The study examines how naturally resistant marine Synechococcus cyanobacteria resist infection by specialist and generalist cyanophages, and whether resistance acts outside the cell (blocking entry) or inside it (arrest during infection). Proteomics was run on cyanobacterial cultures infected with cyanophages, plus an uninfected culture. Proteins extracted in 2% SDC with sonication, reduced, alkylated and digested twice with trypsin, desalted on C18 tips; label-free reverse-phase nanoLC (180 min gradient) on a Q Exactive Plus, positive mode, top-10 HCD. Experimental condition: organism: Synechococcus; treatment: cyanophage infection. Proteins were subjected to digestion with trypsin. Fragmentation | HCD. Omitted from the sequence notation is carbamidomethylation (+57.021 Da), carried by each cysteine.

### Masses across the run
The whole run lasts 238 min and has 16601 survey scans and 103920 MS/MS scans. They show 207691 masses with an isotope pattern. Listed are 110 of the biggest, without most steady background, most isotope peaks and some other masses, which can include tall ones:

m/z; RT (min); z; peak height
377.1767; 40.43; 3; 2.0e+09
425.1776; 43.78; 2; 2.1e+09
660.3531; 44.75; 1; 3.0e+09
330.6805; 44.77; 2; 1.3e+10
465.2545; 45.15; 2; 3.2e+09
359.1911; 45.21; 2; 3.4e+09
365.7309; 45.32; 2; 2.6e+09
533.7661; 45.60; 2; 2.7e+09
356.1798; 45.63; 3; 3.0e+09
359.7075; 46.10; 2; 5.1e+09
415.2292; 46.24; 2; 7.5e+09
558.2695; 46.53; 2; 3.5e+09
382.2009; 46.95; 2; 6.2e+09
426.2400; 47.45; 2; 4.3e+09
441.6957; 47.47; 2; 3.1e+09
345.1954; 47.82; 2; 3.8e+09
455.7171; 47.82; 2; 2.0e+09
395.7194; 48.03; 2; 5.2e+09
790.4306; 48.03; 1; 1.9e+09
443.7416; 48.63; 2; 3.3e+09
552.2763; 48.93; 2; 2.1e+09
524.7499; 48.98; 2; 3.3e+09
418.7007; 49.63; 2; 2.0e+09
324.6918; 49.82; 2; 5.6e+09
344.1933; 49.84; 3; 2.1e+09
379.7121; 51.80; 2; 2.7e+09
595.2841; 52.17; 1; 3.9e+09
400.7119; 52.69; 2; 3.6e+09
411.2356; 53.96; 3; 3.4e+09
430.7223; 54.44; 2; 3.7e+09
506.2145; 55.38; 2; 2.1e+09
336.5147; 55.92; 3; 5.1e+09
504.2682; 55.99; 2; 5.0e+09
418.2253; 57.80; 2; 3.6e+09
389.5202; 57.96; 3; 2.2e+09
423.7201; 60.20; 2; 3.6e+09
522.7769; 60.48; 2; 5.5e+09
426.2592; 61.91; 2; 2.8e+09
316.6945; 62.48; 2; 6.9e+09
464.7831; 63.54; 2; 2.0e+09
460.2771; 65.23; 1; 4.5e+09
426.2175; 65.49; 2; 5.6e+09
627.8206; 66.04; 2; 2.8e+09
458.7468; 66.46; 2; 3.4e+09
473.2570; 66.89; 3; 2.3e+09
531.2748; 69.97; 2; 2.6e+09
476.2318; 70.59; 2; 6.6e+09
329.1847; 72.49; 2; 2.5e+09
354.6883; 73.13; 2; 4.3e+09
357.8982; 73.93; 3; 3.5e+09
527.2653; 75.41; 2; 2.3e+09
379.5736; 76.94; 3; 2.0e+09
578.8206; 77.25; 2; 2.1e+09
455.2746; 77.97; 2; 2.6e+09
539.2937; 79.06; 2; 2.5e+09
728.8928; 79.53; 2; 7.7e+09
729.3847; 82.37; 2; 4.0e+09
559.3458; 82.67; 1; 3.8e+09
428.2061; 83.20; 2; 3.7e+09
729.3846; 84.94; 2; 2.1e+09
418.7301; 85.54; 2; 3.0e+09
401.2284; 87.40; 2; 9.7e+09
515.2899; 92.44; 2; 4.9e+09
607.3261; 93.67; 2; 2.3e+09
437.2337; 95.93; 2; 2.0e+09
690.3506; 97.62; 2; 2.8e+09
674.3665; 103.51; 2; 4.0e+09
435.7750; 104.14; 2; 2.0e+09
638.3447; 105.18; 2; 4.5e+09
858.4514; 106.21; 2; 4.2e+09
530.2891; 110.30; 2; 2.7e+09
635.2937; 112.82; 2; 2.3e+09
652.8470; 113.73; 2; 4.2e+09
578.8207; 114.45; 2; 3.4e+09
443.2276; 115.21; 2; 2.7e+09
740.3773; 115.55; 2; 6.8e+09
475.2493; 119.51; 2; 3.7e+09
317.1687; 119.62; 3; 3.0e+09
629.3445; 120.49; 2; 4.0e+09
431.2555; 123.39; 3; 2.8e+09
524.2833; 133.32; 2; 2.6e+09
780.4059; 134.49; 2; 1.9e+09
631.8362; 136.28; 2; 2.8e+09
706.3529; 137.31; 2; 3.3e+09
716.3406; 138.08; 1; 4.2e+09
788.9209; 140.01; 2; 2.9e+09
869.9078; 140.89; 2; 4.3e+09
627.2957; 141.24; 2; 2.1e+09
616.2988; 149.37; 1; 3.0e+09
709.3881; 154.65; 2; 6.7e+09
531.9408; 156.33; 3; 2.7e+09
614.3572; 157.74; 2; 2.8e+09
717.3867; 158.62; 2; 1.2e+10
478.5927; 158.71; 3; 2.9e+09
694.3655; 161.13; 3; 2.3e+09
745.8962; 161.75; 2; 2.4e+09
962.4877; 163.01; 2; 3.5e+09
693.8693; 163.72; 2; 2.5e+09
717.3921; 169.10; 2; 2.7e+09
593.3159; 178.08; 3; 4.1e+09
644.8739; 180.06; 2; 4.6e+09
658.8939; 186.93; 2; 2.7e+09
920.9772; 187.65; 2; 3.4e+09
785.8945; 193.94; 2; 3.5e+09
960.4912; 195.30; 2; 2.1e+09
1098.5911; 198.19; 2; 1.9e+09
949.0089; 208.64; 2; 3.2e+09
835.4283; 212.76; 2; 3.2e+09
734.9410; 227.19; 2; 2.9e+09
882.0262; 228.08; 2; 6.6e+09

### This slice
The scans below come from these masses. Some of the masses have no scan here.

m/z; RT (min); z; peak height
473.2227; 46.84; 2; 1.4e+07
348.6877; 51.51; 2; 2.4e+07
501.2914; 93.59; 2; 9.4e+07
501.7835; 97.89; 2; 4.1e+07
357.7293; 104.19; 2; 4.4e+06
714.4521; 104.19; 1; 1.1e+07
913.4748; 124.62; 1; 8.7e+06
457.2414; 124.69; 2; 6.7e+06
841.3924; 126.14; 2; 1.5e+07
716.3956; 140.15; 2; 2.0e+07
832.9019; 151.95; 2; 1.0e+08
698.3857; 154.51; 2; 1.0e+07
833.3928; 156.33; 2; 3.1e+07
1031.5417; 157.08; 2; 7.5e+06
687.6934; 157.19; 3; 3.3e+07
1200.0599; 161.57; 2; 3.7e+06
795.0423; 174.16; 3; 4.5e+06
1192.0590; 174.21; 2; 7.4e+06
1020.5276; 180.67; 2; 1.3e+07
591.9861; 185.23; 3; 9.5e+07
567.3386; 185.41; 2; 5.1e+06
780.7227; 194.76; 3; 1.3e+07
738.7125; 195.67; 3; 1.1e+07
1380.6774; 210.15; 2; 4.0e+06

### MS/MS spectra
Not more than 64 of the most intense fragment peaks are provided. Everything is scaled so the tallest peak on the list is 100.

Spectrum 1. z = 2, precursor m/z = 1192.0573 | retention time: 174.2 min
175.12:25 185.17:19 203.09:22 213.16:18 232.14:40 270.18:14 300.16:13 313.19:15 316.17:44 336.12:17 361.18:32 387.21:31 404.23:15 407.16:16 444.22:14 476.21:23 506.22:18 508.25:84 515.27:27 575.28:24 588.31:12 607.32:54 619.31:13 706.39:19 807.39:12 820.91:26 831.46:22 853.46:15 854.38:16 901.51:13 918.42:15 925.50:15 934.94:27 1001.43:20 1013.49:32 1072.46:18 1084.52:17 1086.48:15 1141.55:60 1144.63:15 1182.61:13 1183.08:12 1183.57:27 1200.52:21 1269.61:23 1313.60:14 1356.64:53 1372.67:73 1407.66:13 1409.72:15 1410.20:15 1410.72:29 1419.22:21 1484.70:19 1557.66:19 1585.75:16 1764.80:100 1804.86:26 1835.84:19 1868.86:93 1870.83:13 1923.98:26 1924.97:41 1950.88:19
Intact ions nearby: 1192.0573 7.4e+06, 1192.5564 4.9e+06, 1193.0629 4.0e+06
Shortlist:
1. MALAQPTLDEIQAM[+15.9949]SFDEQTK | 0.90
Fragment annotation:
b2 203.09
int. LAQ 313.19
b3 316.17
b4 387.21
b5 515.27
y16^2 934.94
y8 1001.43
y9 1072.46
y10 1200.52
y11 1313.60
y13 1557.66
y16-64 1804.86
y16 1868.86

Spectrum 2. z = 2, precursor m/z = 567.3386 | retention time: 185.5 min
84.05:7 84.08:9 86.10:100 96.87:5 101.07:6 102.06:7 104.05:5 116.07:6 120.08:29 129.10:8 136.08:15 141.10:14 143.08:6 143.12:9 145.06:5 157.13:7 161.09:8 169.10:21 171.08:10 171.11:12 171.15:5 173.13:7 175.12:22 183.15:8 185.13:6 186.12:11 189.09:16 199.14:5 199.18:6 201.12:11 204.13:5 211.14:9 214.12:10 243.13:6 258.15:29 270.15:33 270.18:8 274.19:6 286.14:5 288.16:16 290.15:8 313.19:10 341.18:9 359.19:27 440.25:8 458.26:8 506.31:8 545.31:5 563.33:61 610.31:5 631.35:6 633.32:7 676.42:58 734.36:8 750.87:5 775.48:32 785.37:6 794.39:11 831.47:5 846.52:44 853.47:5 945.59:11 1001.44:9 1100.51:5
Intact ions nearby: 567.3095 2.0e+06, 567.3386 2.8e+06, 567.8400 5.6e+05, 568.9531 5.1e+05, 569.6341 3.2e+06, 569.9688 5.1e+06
Shortlist:
1. STVAVLGFALR | 0.99
Fragment annotation:
imm(L/I) 86.10
imm(F) 120.08
int. VA-28 143.12
int. AL-28 157.13
a2 161.09
b2-18 171.08
int. VA 171.11
int. TV-28 173.13
y1 175.12
int. AL 185.13
b2 189.09
int. TV 201.12
b3-18 270.15
int. VAV 270.18
b3 288.16
b4-18 341.18
b4 359.19
b5-18 440.25
b5 458.26
y4 506.31
y5 563.33
y6 676.42
y7 775.48
y8 846.52
y9 945.59

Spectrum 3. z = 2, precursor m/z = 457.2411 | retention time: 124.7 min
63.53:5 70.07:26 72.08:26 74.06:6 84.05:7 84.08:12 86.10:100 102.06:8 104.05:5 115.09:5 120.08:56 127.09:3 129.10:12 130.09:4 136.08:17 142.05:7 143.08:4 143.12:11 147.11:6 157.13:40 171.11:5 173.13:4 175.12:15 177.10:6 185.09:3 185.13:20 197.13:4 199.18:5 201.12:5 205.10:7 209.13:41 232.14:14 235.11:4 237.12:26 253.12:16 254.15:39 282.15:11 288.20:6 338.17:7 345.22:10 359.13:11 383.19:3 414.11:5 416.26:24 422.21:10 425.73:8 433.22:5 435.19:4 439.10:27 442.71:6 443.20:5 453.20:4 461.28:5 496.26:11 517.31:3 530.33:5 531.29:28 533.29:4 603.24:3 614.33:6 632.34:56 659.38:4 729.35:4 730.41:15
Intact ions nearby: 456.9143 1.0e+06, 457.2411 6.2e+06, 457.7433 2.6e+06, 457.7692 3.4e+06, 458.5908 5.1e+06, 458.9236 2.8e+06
Shortlist:
1. VEPGDQIR | 0.95
Fragment annotation:
imm(P) 70.07
imm(V) 72.08
imm(E-18) 84.05
imm(L/I) 86.10
imm(E) 102.06
y1 175.12
a2 201.12
y2 288.20
b4 383.19
y3 416.26
y4 531.29

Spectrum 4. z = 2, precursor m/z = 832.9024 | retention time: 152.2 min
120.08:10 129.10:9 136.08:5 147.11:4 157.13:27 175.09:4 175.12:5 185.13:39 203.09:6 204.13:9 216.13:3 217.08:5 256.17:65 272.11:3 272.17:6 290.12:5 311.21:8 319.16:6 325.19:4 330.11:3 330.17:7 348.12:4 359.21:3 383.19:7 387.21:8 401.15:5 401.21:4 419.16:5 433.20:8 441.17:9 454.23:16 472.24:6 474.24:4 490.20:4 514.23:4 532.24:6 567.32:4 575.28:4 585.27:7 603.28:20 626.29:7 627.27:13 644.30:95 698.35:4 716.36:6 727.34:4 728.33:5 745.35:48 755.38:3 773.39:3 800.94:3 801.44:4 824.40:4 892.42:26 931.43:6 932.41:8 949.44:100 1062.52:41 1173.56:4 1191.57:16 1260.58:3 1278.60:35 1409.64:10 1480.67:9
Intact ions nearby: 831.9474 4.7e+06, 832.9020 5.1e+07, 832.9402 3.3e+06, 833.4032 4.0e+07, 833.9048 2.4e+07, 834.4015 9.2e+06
Shortlist:
1. AIAMSELGFTPNNDGK | 0.99
Fragment annotation:
imm(F) 120.08
y1-18 129.10
y1 147.11
a2 157.13
int. AM-28 175.09
b2 185.13
int. AM 203.09
y2 204.13
int. SE 217.08
b3 256.17
int. AMS-18 272.11
int. AMS 290.12
y3 319.16
int. MSE-18 330.11
int. SEL 330.17
int. MSE 348.12
a4 359.21
b4 387.21
int. AMSE 419.16
y4 433.20
int. PNND 441.17
b5 474.24
a6 575.28
b6-18 585.27
b6 603.28
y6-18 626.29
y6-17 627.27
y6 644.30
b7-18 698.35
b7 716.36
y7 745.35
b8-18 755.38
b8 773.39
y8 892.42
y9-18 931.43
y9-17 932.41
y9 949.44
y10 1062.52
y11-18 1173.56
y11 1191.57
y12-18 1260.58
y12 1278.60
y13 1409.64
y14 1480.67

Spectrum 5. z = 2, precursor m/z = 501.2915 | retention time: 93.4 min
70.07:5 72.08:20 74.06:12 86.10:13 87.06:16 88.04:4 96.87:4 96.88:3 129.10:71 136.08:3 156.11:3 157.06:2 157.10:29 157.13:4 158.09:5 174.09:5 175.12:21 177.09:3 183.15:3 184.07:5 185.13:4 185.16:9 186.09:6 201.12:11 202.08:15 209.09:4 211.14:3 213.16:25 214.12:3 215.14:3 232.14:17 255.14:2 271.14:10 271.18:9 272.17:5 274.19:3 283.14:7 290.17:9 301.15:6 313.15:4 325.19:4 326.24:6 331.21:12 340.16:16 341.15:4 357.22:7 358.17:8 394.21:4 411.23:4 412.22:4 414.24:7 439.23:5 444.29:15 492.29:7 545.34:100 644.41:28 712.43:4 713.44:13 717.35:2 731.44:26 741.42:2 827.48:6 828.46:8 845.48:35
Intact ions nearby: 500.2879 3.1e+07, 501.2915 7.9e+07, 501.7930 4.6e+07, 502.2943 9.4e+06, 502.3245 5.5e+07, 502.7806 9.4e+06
Shortlist:
1. GVNSVTLVGR | 0.99
Fragment annotation:
imm(V) 72.08
imm(T) 74.06
imm(L/I) 86.10
imm(N) 87.06
a2 129.10
b2 157.10
y1-17 158.09
int. NS-28 174.09
y1 175.12
int. NS-18 184.07
int. LV-28 185.16
int. VT 201.12
int. NS 202.08
int. LV 213.16
int. VN 214.12
int. TL 215.14
y2 232.14
b3 271.14
int. VNS-18 283.14
int. VNS 301.15
y3 331.21
b4-18 340.16
b4-17 341.15
y7-18^2 357.22
b4 358.17
y8-18^2 414.24
b5-18 439.23
y4 444.29
precursor-18^2 492.29
y5 545.34
y6 644.41
y7-18 713.44
y7 731.44
y8-17 828.46
y8 845.48

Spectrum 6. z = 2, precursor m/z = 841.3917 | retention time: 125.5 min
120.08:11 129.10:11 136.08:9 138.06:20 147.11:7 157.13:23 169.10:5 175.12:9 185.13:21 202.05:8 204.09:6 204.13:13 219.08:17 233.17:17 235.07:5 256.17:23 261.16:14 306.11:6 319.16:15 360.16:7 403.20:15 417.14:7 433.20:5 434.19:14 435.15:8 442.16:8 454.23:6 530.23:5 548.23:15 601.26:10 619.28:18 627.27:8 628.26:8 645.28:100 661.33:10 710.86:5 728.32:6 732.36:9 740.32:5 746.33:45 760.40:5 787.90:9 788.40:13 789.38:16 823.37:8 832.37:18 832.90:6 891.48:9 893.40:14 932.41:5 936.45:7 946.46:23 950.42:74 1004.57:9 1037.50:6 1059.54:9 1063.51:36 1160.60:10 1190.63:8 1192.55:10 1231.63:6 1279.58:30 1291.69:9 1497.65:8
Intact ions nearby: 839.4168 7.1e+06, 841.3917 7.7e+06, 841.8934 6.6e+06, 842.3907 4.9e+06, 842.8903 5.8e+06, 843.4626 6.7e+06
Relative to scan 4, the neutral mass is about 16.98 Da heavier. The peaks in common include scan 4's b2, b3, y1, y2 and y3. Shifted by that mass: scan 4's y14 to 1497.65.
Shortlist:
1. AIAM[+15.9949]SELGFTPNN[+0.9840]DGK | 0.75
2. AIAM[+15.9949]SELGFTPN[+0.9840]NDGK | 0.25
Fragment annotation, assuming the first:
imm(F) 120.08
y1-18 129.10
y1 147.11
a2 157.13
b2 185.13
y2 204.13
int. AM[+15.9949] 219.08
int. M[+15.9949]S 235.07
b3 256.17
int. AM[+15.9949]S 306.11
y3 319.16
b4 403.20
y4 434.19
int. PNN[+0.9840]D 442.16
y5 548.23
b6-18 601.26
b6 619.28
y6-18 627.27
y6-17 628.26
y6 645.28
y7-18 728.32
b7 732.36
y14-18^2 740.32
y7 746.33
b8 789.38
y8 893.40
y9-18 932.41
b9 936.45
y9 950.42
b10 1037.50
y10 1063.51
y11 1192.55
y12 1279.58
y14 1497.65

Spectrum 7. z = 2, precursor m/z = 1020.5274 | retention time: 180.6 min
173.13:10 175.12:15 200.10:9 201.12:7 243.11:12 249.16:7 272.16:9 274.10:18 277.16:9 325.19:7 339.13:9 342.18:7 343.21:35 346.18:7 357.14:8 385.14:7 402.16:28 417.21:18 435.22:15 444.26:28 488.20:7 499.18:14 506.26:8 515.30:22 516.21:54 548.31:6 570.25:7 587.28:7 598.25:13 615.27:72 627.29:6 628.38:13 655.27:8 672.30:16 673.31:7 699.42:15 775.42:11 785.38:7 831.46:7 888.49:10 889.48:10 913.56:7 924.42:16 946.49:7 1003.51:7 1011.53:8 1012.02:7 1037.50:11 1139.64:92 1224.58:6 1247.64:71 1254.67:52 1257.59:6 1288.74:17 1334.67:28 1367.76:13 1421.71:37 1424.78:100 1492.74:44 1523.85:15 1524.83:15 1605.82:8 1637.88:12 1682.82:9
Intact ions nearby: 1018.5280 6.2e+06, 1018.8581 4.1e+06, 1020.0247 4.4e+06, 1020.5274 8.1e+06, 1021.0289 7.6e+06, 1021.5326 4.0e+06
Shortlist:
1. LYSAIASSPILSNTFNEGR | 0.99
Fragment annotation:
y1 175.12
a2 249.16
int. SAI 272.16
b2 277.16
b3-18 346.18
b4-18 417.21
b4 435.22
b5 548.31
y8 924.42
precursor-18^2 1011.53
precursor-17^2 1012.02
y9 1037.50
y11 1247.64
y12 1334.67
y13 1421.71
y14 1492.74
y15 1605.82

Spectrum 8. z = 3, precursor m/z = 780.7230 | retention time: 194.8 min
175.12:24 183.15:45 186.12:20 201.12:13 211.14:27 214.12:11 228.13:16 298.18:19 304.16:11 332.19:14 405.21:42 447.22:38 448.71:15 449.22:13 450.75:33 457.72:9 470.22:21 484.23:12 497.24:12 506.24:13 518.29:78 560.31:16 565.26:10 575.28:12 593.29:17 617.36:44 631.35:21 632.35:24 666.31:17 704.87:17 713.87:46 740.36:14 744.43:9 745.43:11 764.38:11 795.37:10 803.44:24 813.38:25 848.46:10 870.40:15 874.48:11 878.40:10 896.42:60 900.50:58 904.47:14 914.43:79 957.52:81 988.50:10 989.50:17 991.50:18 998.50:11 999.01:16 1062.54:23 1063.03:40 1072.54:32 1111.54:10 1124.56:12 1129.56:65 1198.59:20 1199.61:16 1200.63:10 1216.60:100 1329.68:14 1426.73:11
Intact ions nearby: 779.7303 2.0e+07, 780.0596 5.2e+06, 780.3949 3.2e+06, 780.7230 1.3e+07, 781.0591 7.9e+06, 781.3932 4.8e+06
Shortlist:
1. SSFKDTFTPLSGDGPWVLTER | 0.99
Fragment annotation:
y1 175.12
int. PL-28 183.15
int. LS 201.12
int. PL 211.14
int. PLS 298.18
y2 304.16
y3 405.21
int. TFTP 447.22
b8-18^2 448.71
y7^2 450.75
b8^2 457.72
int. PLSGD 470.22
b9-18^2 497.24
b9^2 506.24
y4 518.29
b5 565.26
y5 617.36
b6 666.31
y13-18^2 704.87
y13^2 713.87
b7-18 795.37
y6 803.44
b7 813.38
b8-18 896.42
y7 900.50
b8 914.43
y8 957.52
y9 1072.54
b10 1124.56
y10 1129.56
y11-18 1198.59
y11 1216.60
y12 1329.68
y13 1426.73

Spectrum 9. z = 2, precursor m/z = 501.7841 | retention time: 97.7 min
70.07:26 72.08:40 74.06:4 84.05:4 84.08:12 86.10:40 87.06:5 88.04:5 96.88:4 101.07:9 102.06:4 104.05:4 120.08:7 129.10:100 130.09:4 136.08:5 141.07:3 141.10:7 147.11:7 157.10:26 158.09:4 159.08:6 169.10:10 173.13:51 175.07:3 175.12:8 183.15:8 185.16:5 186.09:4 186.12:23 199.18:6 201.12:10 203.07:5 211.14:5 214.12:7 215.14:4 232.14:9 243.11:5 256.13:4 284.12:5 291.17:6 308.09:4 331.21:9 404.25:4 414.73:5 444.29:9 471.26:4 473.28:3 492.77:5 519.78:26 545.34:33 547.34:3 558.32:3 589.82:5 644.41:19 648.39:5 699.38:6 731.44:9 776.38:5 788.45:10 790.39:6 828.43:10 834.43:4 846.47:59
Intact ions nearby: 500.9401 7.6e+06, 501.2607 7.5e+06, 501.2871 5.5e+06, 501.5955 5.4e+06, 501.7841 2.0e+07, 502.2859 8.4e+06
Compared with scan 5, this peptide measures about 0.99 Da heavier. Shared peaks include scan 5's b2, y1, y2, y3, y4, y5, y6 and y7. Moved by the same mass: that scan's y8 to 846.47.
Shortlist:
1. GVN[+0.9840]SVTLVGR | 0.99
Fragment annotation:
imm(V) 72.08
imm(T) 74.06
imm(L/I) 86.10
a2 129.10
b2 157.10
y1-17 158.09
int. VT-28 173.13
int. N[+0.9840]S-28 175.07
y1 175.12
int. VT 201.12
int. N[+0.9840]S 203.07
int. TL 215.14
y2 232.14
y3 331.21
y8-18^2 414.73
y4 444.29
y5 545.34
y6 644.41
y7 731.44
y8 846.47

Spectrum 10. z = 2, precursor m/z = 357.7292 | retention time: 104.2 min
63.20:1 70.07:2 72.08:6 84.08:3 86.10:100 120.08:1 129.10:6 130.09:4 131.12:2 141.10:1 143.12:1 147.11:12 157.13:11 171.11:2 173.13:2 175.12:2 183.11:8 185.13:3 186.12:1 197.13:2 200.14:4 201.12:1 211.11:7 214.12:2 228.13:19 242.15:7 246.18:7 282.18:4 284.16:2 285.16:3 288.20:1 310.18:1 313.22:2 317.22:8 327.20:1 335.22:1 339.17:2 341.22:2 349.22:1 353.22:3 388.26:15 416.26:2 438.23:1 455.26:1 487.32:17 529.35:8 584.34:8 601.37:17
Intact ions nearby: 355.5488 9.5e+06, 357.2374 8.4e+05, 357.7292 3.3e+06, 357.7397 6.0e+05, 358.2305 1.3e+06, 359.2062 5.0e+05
Shortlist:
1. LNVAAVK | 0.99
Fragment annotation:
imm(V) 72.08
imm(K-17) 84.08
imm(L/I) 86.10
y1-18 129.10
y1-17 130.09
int. VA-28 143.12
y1 147.11
int. VA 171.11
int. NV-28 186.12
a2 200.14
b2-17 211.11
int. NV 214.12
b2 228.13
int. VAA 242.15
y2 246.18
int. NVA 285.16
b3-17 310.18
y3 317.22
b3 327.20
int. VAAV 341.22
precursor-17^2 349.22
y4 388.26
y5 487.32
y6-17 584.34
y6 601.37

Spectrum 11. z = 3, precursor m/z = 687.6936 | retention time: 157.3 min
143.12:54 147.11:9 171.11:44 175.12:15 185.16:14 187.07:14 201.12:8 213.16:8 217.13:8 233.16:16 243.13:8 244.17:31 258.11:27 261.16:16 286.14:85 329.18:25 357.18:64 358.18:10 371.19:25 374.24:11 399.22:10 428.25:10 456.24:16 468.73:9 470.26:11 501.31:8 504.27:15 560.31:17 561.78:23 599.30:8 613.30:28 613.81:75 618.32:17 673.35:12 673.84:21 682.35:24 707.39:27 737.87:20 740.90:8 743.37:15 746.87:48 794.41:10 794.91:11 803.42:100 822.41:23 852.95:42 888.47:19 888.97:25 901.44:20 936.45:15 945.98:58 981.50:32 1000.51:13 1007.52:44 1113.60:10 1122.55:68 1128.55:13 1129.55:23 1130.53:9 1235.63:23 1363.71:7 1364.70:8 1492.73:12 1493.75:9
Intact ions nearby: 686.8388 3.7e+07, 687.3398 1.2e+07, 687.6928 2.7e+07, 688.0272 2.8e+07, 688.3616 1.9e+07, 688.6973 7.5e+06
Shortlist:
1. VADAVIEQLN[+0.9840]GKDFGGSALR | 0.99
Fragment annotation:
a2 143.12
b2 171.11
y1 175.12
int. VI-28 185.16
int. AD 187.07
int. VI 213.16
int. IE 243.13
int. EQ 258.11
b3 286.14
a4 329.18
b4 357.18
int. IEQ 371.19
int. DAVI 399.22
a5 428.25
b5 456.24
int. VIEQ 470.26
y10^2 504.27
y6 560.31
y11^2 561.78
y12^2 618.32
y13-18^2 673.35
y13-17^2 673.84
y13^2 682.35
y7 707.39
y14-18^2 737.87
y14^2 746.87
y15-18^2 794.41
y15-18^2 M+1 794.91
y15^2 803.42
y8 822.41
y16^2 852.95
y17^2 888.47
y17^2 M+1 888.97
y18^2 945.98
y19^2 981.50
y10 1007.52
y11 1122.55
y12 1235.63
y13 1363.71
y13 M+1 1364.70
y14 1492.73

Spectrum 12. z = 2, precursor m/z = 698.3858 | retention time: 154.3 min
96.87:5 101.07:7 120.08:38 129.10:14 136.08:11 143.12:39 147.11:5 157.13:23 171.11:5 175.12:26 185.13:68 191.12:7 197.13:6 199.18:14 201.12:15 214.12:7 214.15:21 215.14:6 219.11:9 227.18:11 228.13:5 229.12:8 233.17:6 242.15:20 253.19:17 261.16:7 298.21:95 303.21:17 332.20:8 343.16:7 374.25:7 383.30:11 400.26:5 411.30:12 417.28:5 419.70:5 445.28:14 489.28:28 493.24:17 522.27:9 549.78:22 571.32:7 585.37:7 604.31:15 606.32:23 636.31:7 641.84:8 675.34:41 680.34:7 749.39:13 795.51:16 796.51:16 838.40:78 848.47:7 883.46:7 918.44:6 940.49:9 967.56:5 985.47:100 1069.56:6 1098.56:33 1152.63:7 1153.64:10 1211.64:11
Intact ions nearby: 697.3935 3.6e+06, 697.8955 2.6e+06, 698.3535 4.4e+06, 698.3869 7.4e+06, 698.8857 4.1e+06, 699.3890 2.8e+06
Shortlist:
1. LALLFYADGEKR | 0.99
Fragment annotation:
imm(F) 120.08
imm(Y) 136.08
a2 157.13
y1 175.12
b2 185.13
int. LL-28 199.18
int. LL 227.18
int. LF-28 233.17
int. LF 261.16
b3 298.21
y2 303.21
int. LLF 374.25
a4 383.30
b4 411.30
y7^2 419.70
int. ALLF 445.28
y4 489.28
y8^2 493.24
y9^2 549.78
y5 604.31
y10^2 606.32
y11^2 641.84
y6 675.34
y7 838.40
y8 985.47
y9 1098.56
y10 1211.64

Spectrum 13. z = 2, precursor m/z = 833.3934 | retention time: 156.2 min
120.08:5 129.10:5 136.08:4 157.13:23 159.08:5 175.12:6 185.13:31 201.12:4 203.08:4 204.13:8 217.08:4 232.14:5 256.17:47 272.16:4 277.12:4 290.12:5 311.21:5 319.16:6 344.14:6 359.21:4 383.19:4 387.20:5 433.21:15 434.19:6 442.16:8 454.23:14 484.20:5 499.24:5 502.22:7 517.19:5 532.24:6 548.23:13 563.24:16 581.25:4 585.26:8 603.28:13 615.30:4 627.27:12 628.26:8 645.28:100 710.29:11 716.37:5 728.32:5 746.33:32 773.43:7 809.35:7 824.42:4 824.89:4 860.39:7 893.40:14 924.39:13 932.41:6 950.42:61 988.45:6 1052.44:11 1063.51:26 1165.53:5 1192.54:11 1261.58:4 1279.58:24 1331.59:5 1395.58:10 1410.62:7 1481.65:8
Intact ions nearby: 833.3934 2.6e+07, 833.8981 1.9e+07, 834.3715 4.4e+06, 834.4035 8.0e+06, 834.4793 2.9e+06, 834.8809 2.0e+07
Compared with scan 4, the neutral mass is about 0.98 Da heavier. The peaks in common include that scan's b2, b3, b4, b6, y2, y3 and y4. Moved by the same mass: scan 4's y6 to 645.28, y7 to 746.33, y8 to 893.40, y9 to 950.42, y10 to 1063.51.
Shortlist:
1. AIAMSELGFTPN[+0.9840]NDGK | 0.55
2. AIAMSELGFTPNN[+0.9840]DGK | 0.45
Fragment annotation, assuming the first:
imm(F) 120.08
y1-18 129.10
a2 157.13
b2 185.13
int. AM 203.08
y2 204.13
int. SE 217.08
b3 256.17
int. AMS 290.12
y3 319.16
a4 359.21
b4 387.20
y4 433.21
int. PN[+0.9840]ND 442.16
y5 548.23
b6 603.28
y6-18 627.27
y6-17 628.26
y6 645.28
y7-18 728.32
y7 746.33
y8 893.40
y9-18 932.41
y9 950.42
y10 1063.51
y11 1192.54
y12-18 1261.58
y12 1279.58
y13 1410.62
y14 1481.65

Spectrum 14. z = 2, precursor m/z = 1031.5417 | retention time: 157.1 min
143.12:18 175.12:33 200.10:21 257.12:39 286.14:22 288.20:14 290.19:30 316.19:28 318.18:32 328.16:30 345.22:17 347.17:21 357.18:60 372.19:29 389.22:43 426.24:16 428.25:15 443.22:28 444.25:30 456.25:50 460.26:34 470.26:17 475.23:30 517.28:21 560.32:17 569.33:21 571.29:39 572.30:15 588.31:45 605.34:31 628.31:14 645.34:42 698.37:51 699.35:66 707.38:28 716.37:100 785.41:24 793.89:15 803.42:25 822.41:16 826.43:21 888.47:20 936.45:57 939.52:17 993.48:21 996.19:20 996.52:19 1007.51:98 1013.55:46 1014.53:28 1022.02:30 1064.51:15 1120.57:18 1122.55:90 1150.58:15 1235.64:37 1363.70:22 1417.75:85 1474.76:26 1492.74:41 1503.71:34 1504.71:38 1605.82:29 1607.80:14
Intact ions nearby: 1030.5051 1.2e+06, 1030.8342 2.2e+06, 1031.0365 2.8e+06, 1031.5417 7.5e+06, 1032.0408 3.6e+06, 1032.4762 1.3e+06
Shortlist:
1. VADAVIEQLN[+0.9840]GKDFGGSALR as its M+1 isotope | 0.90
Fragment annotation:
a2 143.12
y1 175.12
b3 286.14
y2 288.20
b4 357.18
a5 428.25
b5 456.25
int. VIEQ 470.26
y6 560.32
b6 569.33
b7 698.37
y7 707.38
y15^2 803.42
y8 822.41
b8 826.43
y17^2 888.47
b9 939.52
precursor-18^2 1022.02
y11 1122.55
y12 1235.64
y13 1363.70
y14 1492.74
y15 1605.82

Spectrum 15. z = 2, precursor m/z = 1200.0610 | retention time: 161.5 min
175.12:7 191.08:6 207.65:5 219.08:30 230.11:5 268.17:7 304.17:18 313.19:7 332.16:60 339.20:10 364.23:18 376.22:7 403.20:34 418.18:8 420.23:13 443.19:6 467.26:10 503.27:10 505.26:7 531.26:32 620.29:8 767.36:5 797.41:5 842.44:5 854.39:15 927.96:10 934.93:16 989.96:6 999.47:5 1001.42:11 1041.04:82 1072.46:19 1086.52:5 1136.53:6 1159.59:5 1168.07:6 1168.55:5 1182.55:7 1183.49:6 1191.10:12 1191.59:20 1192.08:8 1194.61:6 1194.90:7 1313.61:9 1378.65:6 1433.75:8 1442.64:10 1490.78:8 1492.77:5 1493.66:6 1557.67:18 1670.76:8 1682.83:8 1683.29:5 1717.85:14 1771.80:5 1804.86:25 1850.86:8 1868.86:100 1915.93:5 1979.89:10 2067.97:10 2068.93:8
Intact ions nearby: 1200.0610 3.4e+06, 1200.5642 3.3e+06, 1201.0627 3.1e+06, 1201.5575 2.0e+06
Relative to scan 1, this peptide measures about 16.01 Da heavier. The peaks in common include that scan's y8, y9, y11, y13, y16 and y16^2. Shifted by that mass: scan 1's b5 to 531.26.
Shortlist:
1. M[+15.9949]ALAQPTLDEIQAM[+15.9949]SFDEQTK | 0.99
Fragment annotation:
a2 191.08
b2 219.08
int. QT 230.11
b3-64 268.17
a3 304.17
int. LAQ 313.19
b3 332.16
b4-64 339.20
y3 376.22
b4 403.20
b5-64 467.26
a5 503.27
y4 505.26
b5 531.26
y5 620.29
y6 767.36
b8 842.44
y7 854.39
y16^2 934.93
y17-18^2 989.96
y8 1001.42
y9 1072.46
b10 1086.52
y10-17 1183.49
y11 1313.61
y12-64 1378.65
y12 1442.64
y13 1557.67
y14 1670.76
y15 1771.80
y16-64 1804.86
y16-18 1850.86
y16 1868.86
y17-17 1979.89
y18 2067.97

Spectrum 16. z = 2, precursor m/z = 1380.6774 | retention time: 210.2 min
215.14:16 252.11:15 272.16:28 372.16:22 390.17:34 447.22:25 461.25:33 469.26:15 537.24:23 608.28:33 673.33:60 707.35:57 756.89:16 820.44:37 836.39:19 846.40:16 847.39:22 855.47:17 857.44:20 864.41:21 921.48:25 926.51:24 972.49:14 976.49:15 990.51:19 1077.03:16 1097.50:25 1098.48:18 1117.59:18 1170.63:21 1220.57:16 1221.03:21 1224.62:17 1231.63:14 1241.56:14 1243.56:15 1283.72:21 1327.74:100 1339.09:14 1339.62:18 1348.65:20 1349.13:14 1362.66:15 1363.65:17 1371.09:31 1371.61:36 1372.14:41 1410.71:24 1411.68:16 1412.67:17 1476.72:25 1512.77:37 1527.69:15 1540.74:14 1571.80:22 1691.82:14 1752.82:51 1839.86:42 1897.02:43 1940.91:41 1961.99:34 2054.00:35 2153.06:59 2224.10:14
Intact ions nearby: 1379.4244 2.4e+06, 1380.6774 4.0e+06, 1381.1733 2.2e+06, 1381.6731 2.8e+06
Shortlist:
1. NHADVAVLTSPDQYSSVLAAMAESAGR | 0.90
Fragment annotation:
b2 252.11
b5 537.24
b6 608.28
b7 707.35
b8 820.44
b9 921.48
y10 976.49
b10-18 990.51
y21^2 1077.03
y13-18 1231.63
b13 1348.65
precursor-17^2 1372.14
y14 1412.67
y15 1540.74
y17 1752.82
y18 1839.86
y19 1940.91
y20 2054.00
y21 2153.06
y22 2224.10

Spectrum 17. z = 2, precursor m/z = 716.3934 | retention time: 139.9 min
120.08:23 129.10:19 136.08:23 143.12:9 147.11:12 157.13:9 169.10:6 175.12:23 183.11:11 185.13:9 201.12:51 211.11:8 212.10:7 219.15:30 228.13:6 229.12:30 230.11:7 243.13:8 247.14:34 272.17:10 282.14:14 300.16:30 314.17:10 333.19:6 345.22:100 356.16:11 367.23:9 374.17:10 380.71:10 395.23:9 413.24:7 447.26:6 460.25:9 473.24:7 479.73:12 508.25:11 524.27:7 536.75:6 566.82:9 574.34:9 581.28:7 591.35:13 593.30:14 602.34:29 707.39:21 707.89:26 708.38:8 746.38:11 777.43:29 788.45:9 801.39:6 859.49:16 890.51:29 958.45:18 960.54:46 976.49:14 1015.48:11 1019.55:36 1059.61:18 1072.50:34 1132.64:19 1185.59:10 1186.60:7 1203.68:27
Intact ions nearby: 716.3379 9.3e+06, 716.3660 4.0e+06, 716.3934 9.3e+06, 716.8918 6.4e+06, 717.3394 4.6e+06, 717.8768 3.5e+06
Shortlist:
1. EVALELWNTTKK | 0.90
Fragment annotation:
y1-18 129.10
y1 147.11
a2 201.12
b2-18 211.11
b2 229.12
b3-18 282.14
b3 300.16
int. ALE 314.17
b4-18 395.23
b4 413.24
b5-18 524.27
y9^2 566.82
y5 591.35
y10^2 602.34
precursor-18^2 707.39
precursor-18^2 M+1 707.89
y6 777.43
y7 890.51
y8 1019.55
y9 1132.64
y10 1203.68
Probably mixed in: SGTQVTAEVIAAASK (2+), giving b4 374.17, y5 447.26, b5 473.24, y8 788.45, y9 859.49, y10 960.54, y11 1059.61

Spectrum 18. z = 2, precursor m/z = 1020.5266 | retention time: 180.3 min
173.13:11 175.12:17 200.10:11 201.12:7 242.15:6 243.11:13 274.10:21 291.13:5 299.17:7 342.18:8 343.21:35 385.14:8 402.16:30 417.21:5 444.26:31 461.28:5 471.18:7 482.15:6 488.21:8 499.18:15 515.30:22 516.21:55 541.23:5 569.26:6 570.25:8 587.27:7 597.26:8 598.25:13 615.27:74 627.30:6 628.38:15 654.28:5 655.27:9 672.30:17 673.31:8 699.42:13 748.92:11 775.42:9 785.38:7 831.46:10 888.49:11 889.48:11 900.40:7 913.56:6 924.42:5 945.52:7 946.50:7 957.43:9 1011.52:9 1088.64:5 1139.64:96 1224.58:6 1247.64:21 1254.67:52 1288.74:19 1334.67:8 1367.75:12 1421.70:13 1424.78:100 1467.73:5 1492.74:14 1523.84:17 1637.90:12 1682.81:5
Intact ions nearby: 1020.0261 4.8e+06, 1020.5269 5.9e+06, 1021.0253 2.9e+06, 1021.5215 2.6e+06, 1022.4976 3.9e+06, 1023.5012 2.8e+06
The same precursor as scan 7 and at about the same time. Shared peaks include that scan's y1, y8, y11, y12, y13 and y14.
Shortlist:
1. LYSAIASSPILSNTFNEGR | 0.90
Fragment annotation:
y1 175.12
b4-18 417.21
y8 924.42
precursor-18^2 1011.52
y11 1247.64
y12 1334.67
y13 1421.70
y14 1492.74

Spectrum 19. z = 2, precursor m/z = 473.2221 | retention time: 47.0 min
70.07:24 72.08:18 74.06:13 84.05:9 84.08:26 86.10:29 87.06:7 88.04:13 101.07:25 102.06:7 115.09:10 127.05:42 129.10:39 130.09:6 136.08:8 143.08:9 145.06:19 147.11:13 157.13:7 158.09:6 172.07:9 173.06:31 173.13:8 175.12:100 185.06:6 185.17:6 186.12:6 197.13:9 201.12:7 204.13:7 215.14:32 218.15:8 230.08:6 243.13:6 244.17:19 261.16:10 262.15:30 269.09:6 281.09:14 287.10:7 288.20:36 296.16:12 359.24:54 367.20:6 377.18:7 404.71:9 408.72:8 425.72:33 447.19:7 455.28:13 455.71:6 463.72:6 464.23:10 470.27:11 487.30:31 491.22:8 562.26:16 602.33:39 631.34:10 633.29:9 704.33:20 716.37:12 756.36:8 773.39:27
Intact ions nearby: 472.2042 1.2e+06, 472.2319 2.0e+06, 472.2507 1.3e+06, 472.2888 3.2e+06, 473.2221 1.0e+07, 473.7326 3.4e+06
Shortlist:
1. GDGNDQAIR | 0.99
Fragment annotation:
imm(Q-17) 84.05
imm(L/I) 86.10
imm(N) 87.06
imm(D) 88.04
imm(Q) 101.07
a2 145.06
y1-17 158.09
b2 173.06
y1 175.12
b3 230.08
int. DGN 287.10
y2 288.20
y3 359.24
y4-17 470.27
y4 487.30
y5 602.33
y6 716.37
y7-17 756.36
y7 773.39

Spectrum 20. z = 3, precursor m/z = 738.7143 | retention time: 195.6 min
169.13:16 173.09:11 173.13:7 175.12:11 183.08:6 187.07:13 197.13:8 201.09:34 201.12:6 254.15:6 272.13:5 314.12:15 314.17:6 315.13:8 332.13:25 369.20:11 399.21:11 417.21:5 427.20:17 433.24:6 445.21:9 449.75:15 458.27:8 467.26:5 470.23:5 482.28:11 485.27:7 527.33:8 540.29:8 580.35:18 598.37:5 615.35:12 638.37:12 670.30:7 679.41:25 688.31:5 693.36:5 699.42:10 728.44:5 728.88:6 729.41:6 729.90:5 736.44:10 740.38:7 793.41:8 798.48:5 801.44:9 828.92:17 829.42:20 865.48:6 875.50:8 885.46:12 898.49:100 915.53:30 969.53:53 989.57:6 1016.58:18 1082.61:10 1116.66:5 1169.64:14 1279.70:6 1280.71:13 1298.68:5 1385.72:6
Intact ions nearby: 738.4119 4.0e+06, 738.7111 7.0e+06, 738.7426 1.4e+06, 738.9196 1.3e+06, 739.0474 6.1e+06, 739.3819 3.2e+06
Shortlist:
1. EAMLLAEASESIAPYGVIGHR | 0.99
Fragment annotation:
a2 173.09
int. SI-28 173.13
y1 175.12
b2-18 183.08
b2 201.09
int. SI 201.12
int. AEA 272.13
b3-18 314.12
int. LAE 314.17
b3 332.13
y3 369.20
a4 417.21
b4-18 427.20
int. YGVI 433.24
b4 445.21
y8^2 449.75
y4 482.28
y9^2 485.27
b5-18 540.29
y6 638.37
y13^2 693.36
y14^2 728.88
y15^2 793.41
y7 801.44
y16^2 828.92
y16^2 M+1 829.42
y17^2 885.46
y8 898.49
y9 969.53
y10 1082.61
y11 1169.64
y12 1298.68
y13 1385.72

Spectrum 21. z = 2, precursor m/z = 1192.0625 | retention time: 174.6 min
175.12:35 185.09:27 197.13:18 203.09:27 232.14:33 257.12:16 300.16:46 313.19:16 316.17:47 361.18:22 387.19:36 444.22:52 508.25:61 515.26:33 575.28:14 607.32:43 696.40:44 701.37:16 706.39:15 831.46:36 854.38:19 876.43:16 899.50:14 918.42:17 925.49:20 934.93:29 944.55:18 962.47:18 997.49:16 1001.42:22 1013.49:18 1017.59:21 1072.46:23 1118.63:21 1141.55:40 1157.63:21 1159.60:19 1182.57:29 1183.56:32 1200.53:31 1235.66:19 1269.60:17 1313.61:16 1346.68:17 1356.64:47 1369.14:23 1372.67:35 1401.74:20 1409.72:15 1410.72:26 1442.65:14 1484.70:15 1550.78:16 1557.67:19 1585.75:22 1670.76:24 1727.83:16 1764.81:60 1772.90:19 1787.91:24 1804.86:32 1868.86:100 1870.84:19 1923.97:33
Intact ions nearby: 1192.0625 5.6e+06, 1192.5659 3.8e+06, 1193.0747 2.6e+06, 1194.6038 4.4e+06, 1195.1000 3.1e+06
Same precursor as scan 1 and at about the same time. Shared peaks include that scan's b5, y8, y9, y10, y11, y13, y16 and y16^2.
Shortlist:
1. MALAQPTLDEIQAM[+15.9949]SFDEQTK | 0.99
Fragment annotation:
b2 203.09
int. LAQ 313.19
b3 316.17
b5 515.26
y7 854.38
y16^2 934.93
y8 1001.42
y9 1072.46
precursor-17^2 1183.56
y10 1200.53
y11 1313.61
y12 1442.65
y13 1557.67
y14 1670.76
y16-64 1804.86
y16 1868.86

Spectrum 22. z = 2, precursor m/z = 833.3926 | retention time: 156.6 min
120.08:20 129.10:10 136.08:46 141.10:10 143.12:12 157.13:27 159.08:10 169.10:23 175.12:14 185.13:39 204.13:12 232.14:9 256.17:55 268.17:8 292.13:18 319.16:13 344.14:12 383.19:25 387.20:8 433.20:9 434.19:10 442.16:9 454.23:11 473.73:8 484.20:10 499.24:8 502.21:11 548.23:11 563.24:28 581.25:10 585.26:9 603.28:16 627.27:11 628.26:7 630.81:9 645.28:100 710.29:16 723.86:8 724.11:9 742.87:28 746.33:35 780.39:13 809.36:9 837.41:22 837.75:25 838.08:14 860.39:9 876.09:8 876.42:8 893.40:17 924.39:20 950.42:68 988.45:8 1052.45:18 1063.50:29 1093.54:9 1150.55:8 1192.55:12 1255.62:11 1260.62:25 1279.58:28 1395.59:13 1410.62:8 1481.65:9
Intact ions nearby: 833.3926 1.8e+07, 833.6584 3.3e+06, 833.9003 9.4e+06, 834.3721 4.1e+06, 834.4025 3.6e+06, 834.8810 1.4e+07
Relative to scan 4, the neutral mass is about 0.98 Da heavier. Recurring here: scan 4's b2, b3, b6, y2 and y3. Shifted by that mass: that scan's y4 to 434.19, y6 to 645.28, y7 to 746.33, y8 to 893.40, y9 to 950.42.
Shortlist:
1. AIAMSELGFTPNN[+0.9840]DGK | 0.75
2. AIAMSELGFTPN[+0.9840]NDGK | 0.20
Fragment annotation, assuming the first:
imm(F) 120.08
y1-18 129.10
a2 157.13
b2 185.13
y2 204.13
b3 256.17
y3 319.16
y4 434.19
int. PNN[+0.9840]D 442.16
y5 548.23
b6 603.28
y6-18 627.27
y6-17 628.26
y6 645.28
y7 746.33
y8 893.40
y9 950.42
y10 1063.50
y11 1192.55
y12 1279.58
y13 1410.62
y14 1481.65

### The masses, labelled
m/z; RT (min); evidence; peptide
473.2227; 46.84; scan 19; GDGNDQAIR
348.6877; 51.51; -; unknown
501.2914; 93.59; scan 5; GVNSVTLVGR
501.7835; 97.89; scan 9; GVN[+0.9840]SVTLVGR
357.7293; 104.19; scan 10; LNVAAVK
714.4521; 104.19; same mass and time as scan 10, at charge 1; LNVAAVK
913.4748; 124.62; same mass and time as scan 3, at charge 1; VEPGDQIR
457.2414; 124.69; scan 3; VEPGDQIR
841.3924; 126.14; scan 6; AIAM[+15.9949]SELGFTPNN[+0.9840]DGK (site uncertain)
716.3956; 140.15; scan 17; EVALELWNTTKK
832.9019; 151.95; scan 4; AIAMSELGFTPNNDGK
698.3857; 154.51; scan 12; LALLFYADGEKR
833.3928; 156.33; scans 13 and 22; AIAMSELGFTPNN[+0.9840]DGK (site uncertain)
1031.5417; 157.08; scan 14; VADAVIEQLN[+0.9840]GKDFGGSALR as its M+1 isotope
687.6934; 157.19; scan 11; VADAVIEQLN[+0.9840]GKDFGGSALR
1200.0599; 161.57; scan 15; M[+15.9949]ALAQPTLDEIQAM[+15.9949]SFDEQTK
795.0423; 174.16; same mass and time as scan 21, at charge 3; MALAQPTLDEIQAM[+15.9949]SFDEQTK
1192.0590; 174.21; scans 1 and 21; MALAQPTLDEIQAM[+15.9949]SFDEQTK
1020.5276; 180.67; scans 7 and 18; LYSAIASSPILSNTFNEGR
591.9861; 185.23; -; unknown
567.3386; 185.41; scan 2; STVAVLGFALR
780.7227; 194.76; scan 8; SSFKDTFTPLSGDGPWVLTER
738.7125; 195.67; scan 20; EAMLLAEASESIAPYGVIGHR
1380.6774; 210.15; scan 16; NHADVAVLTSPDQYSSVLAAMAESAGR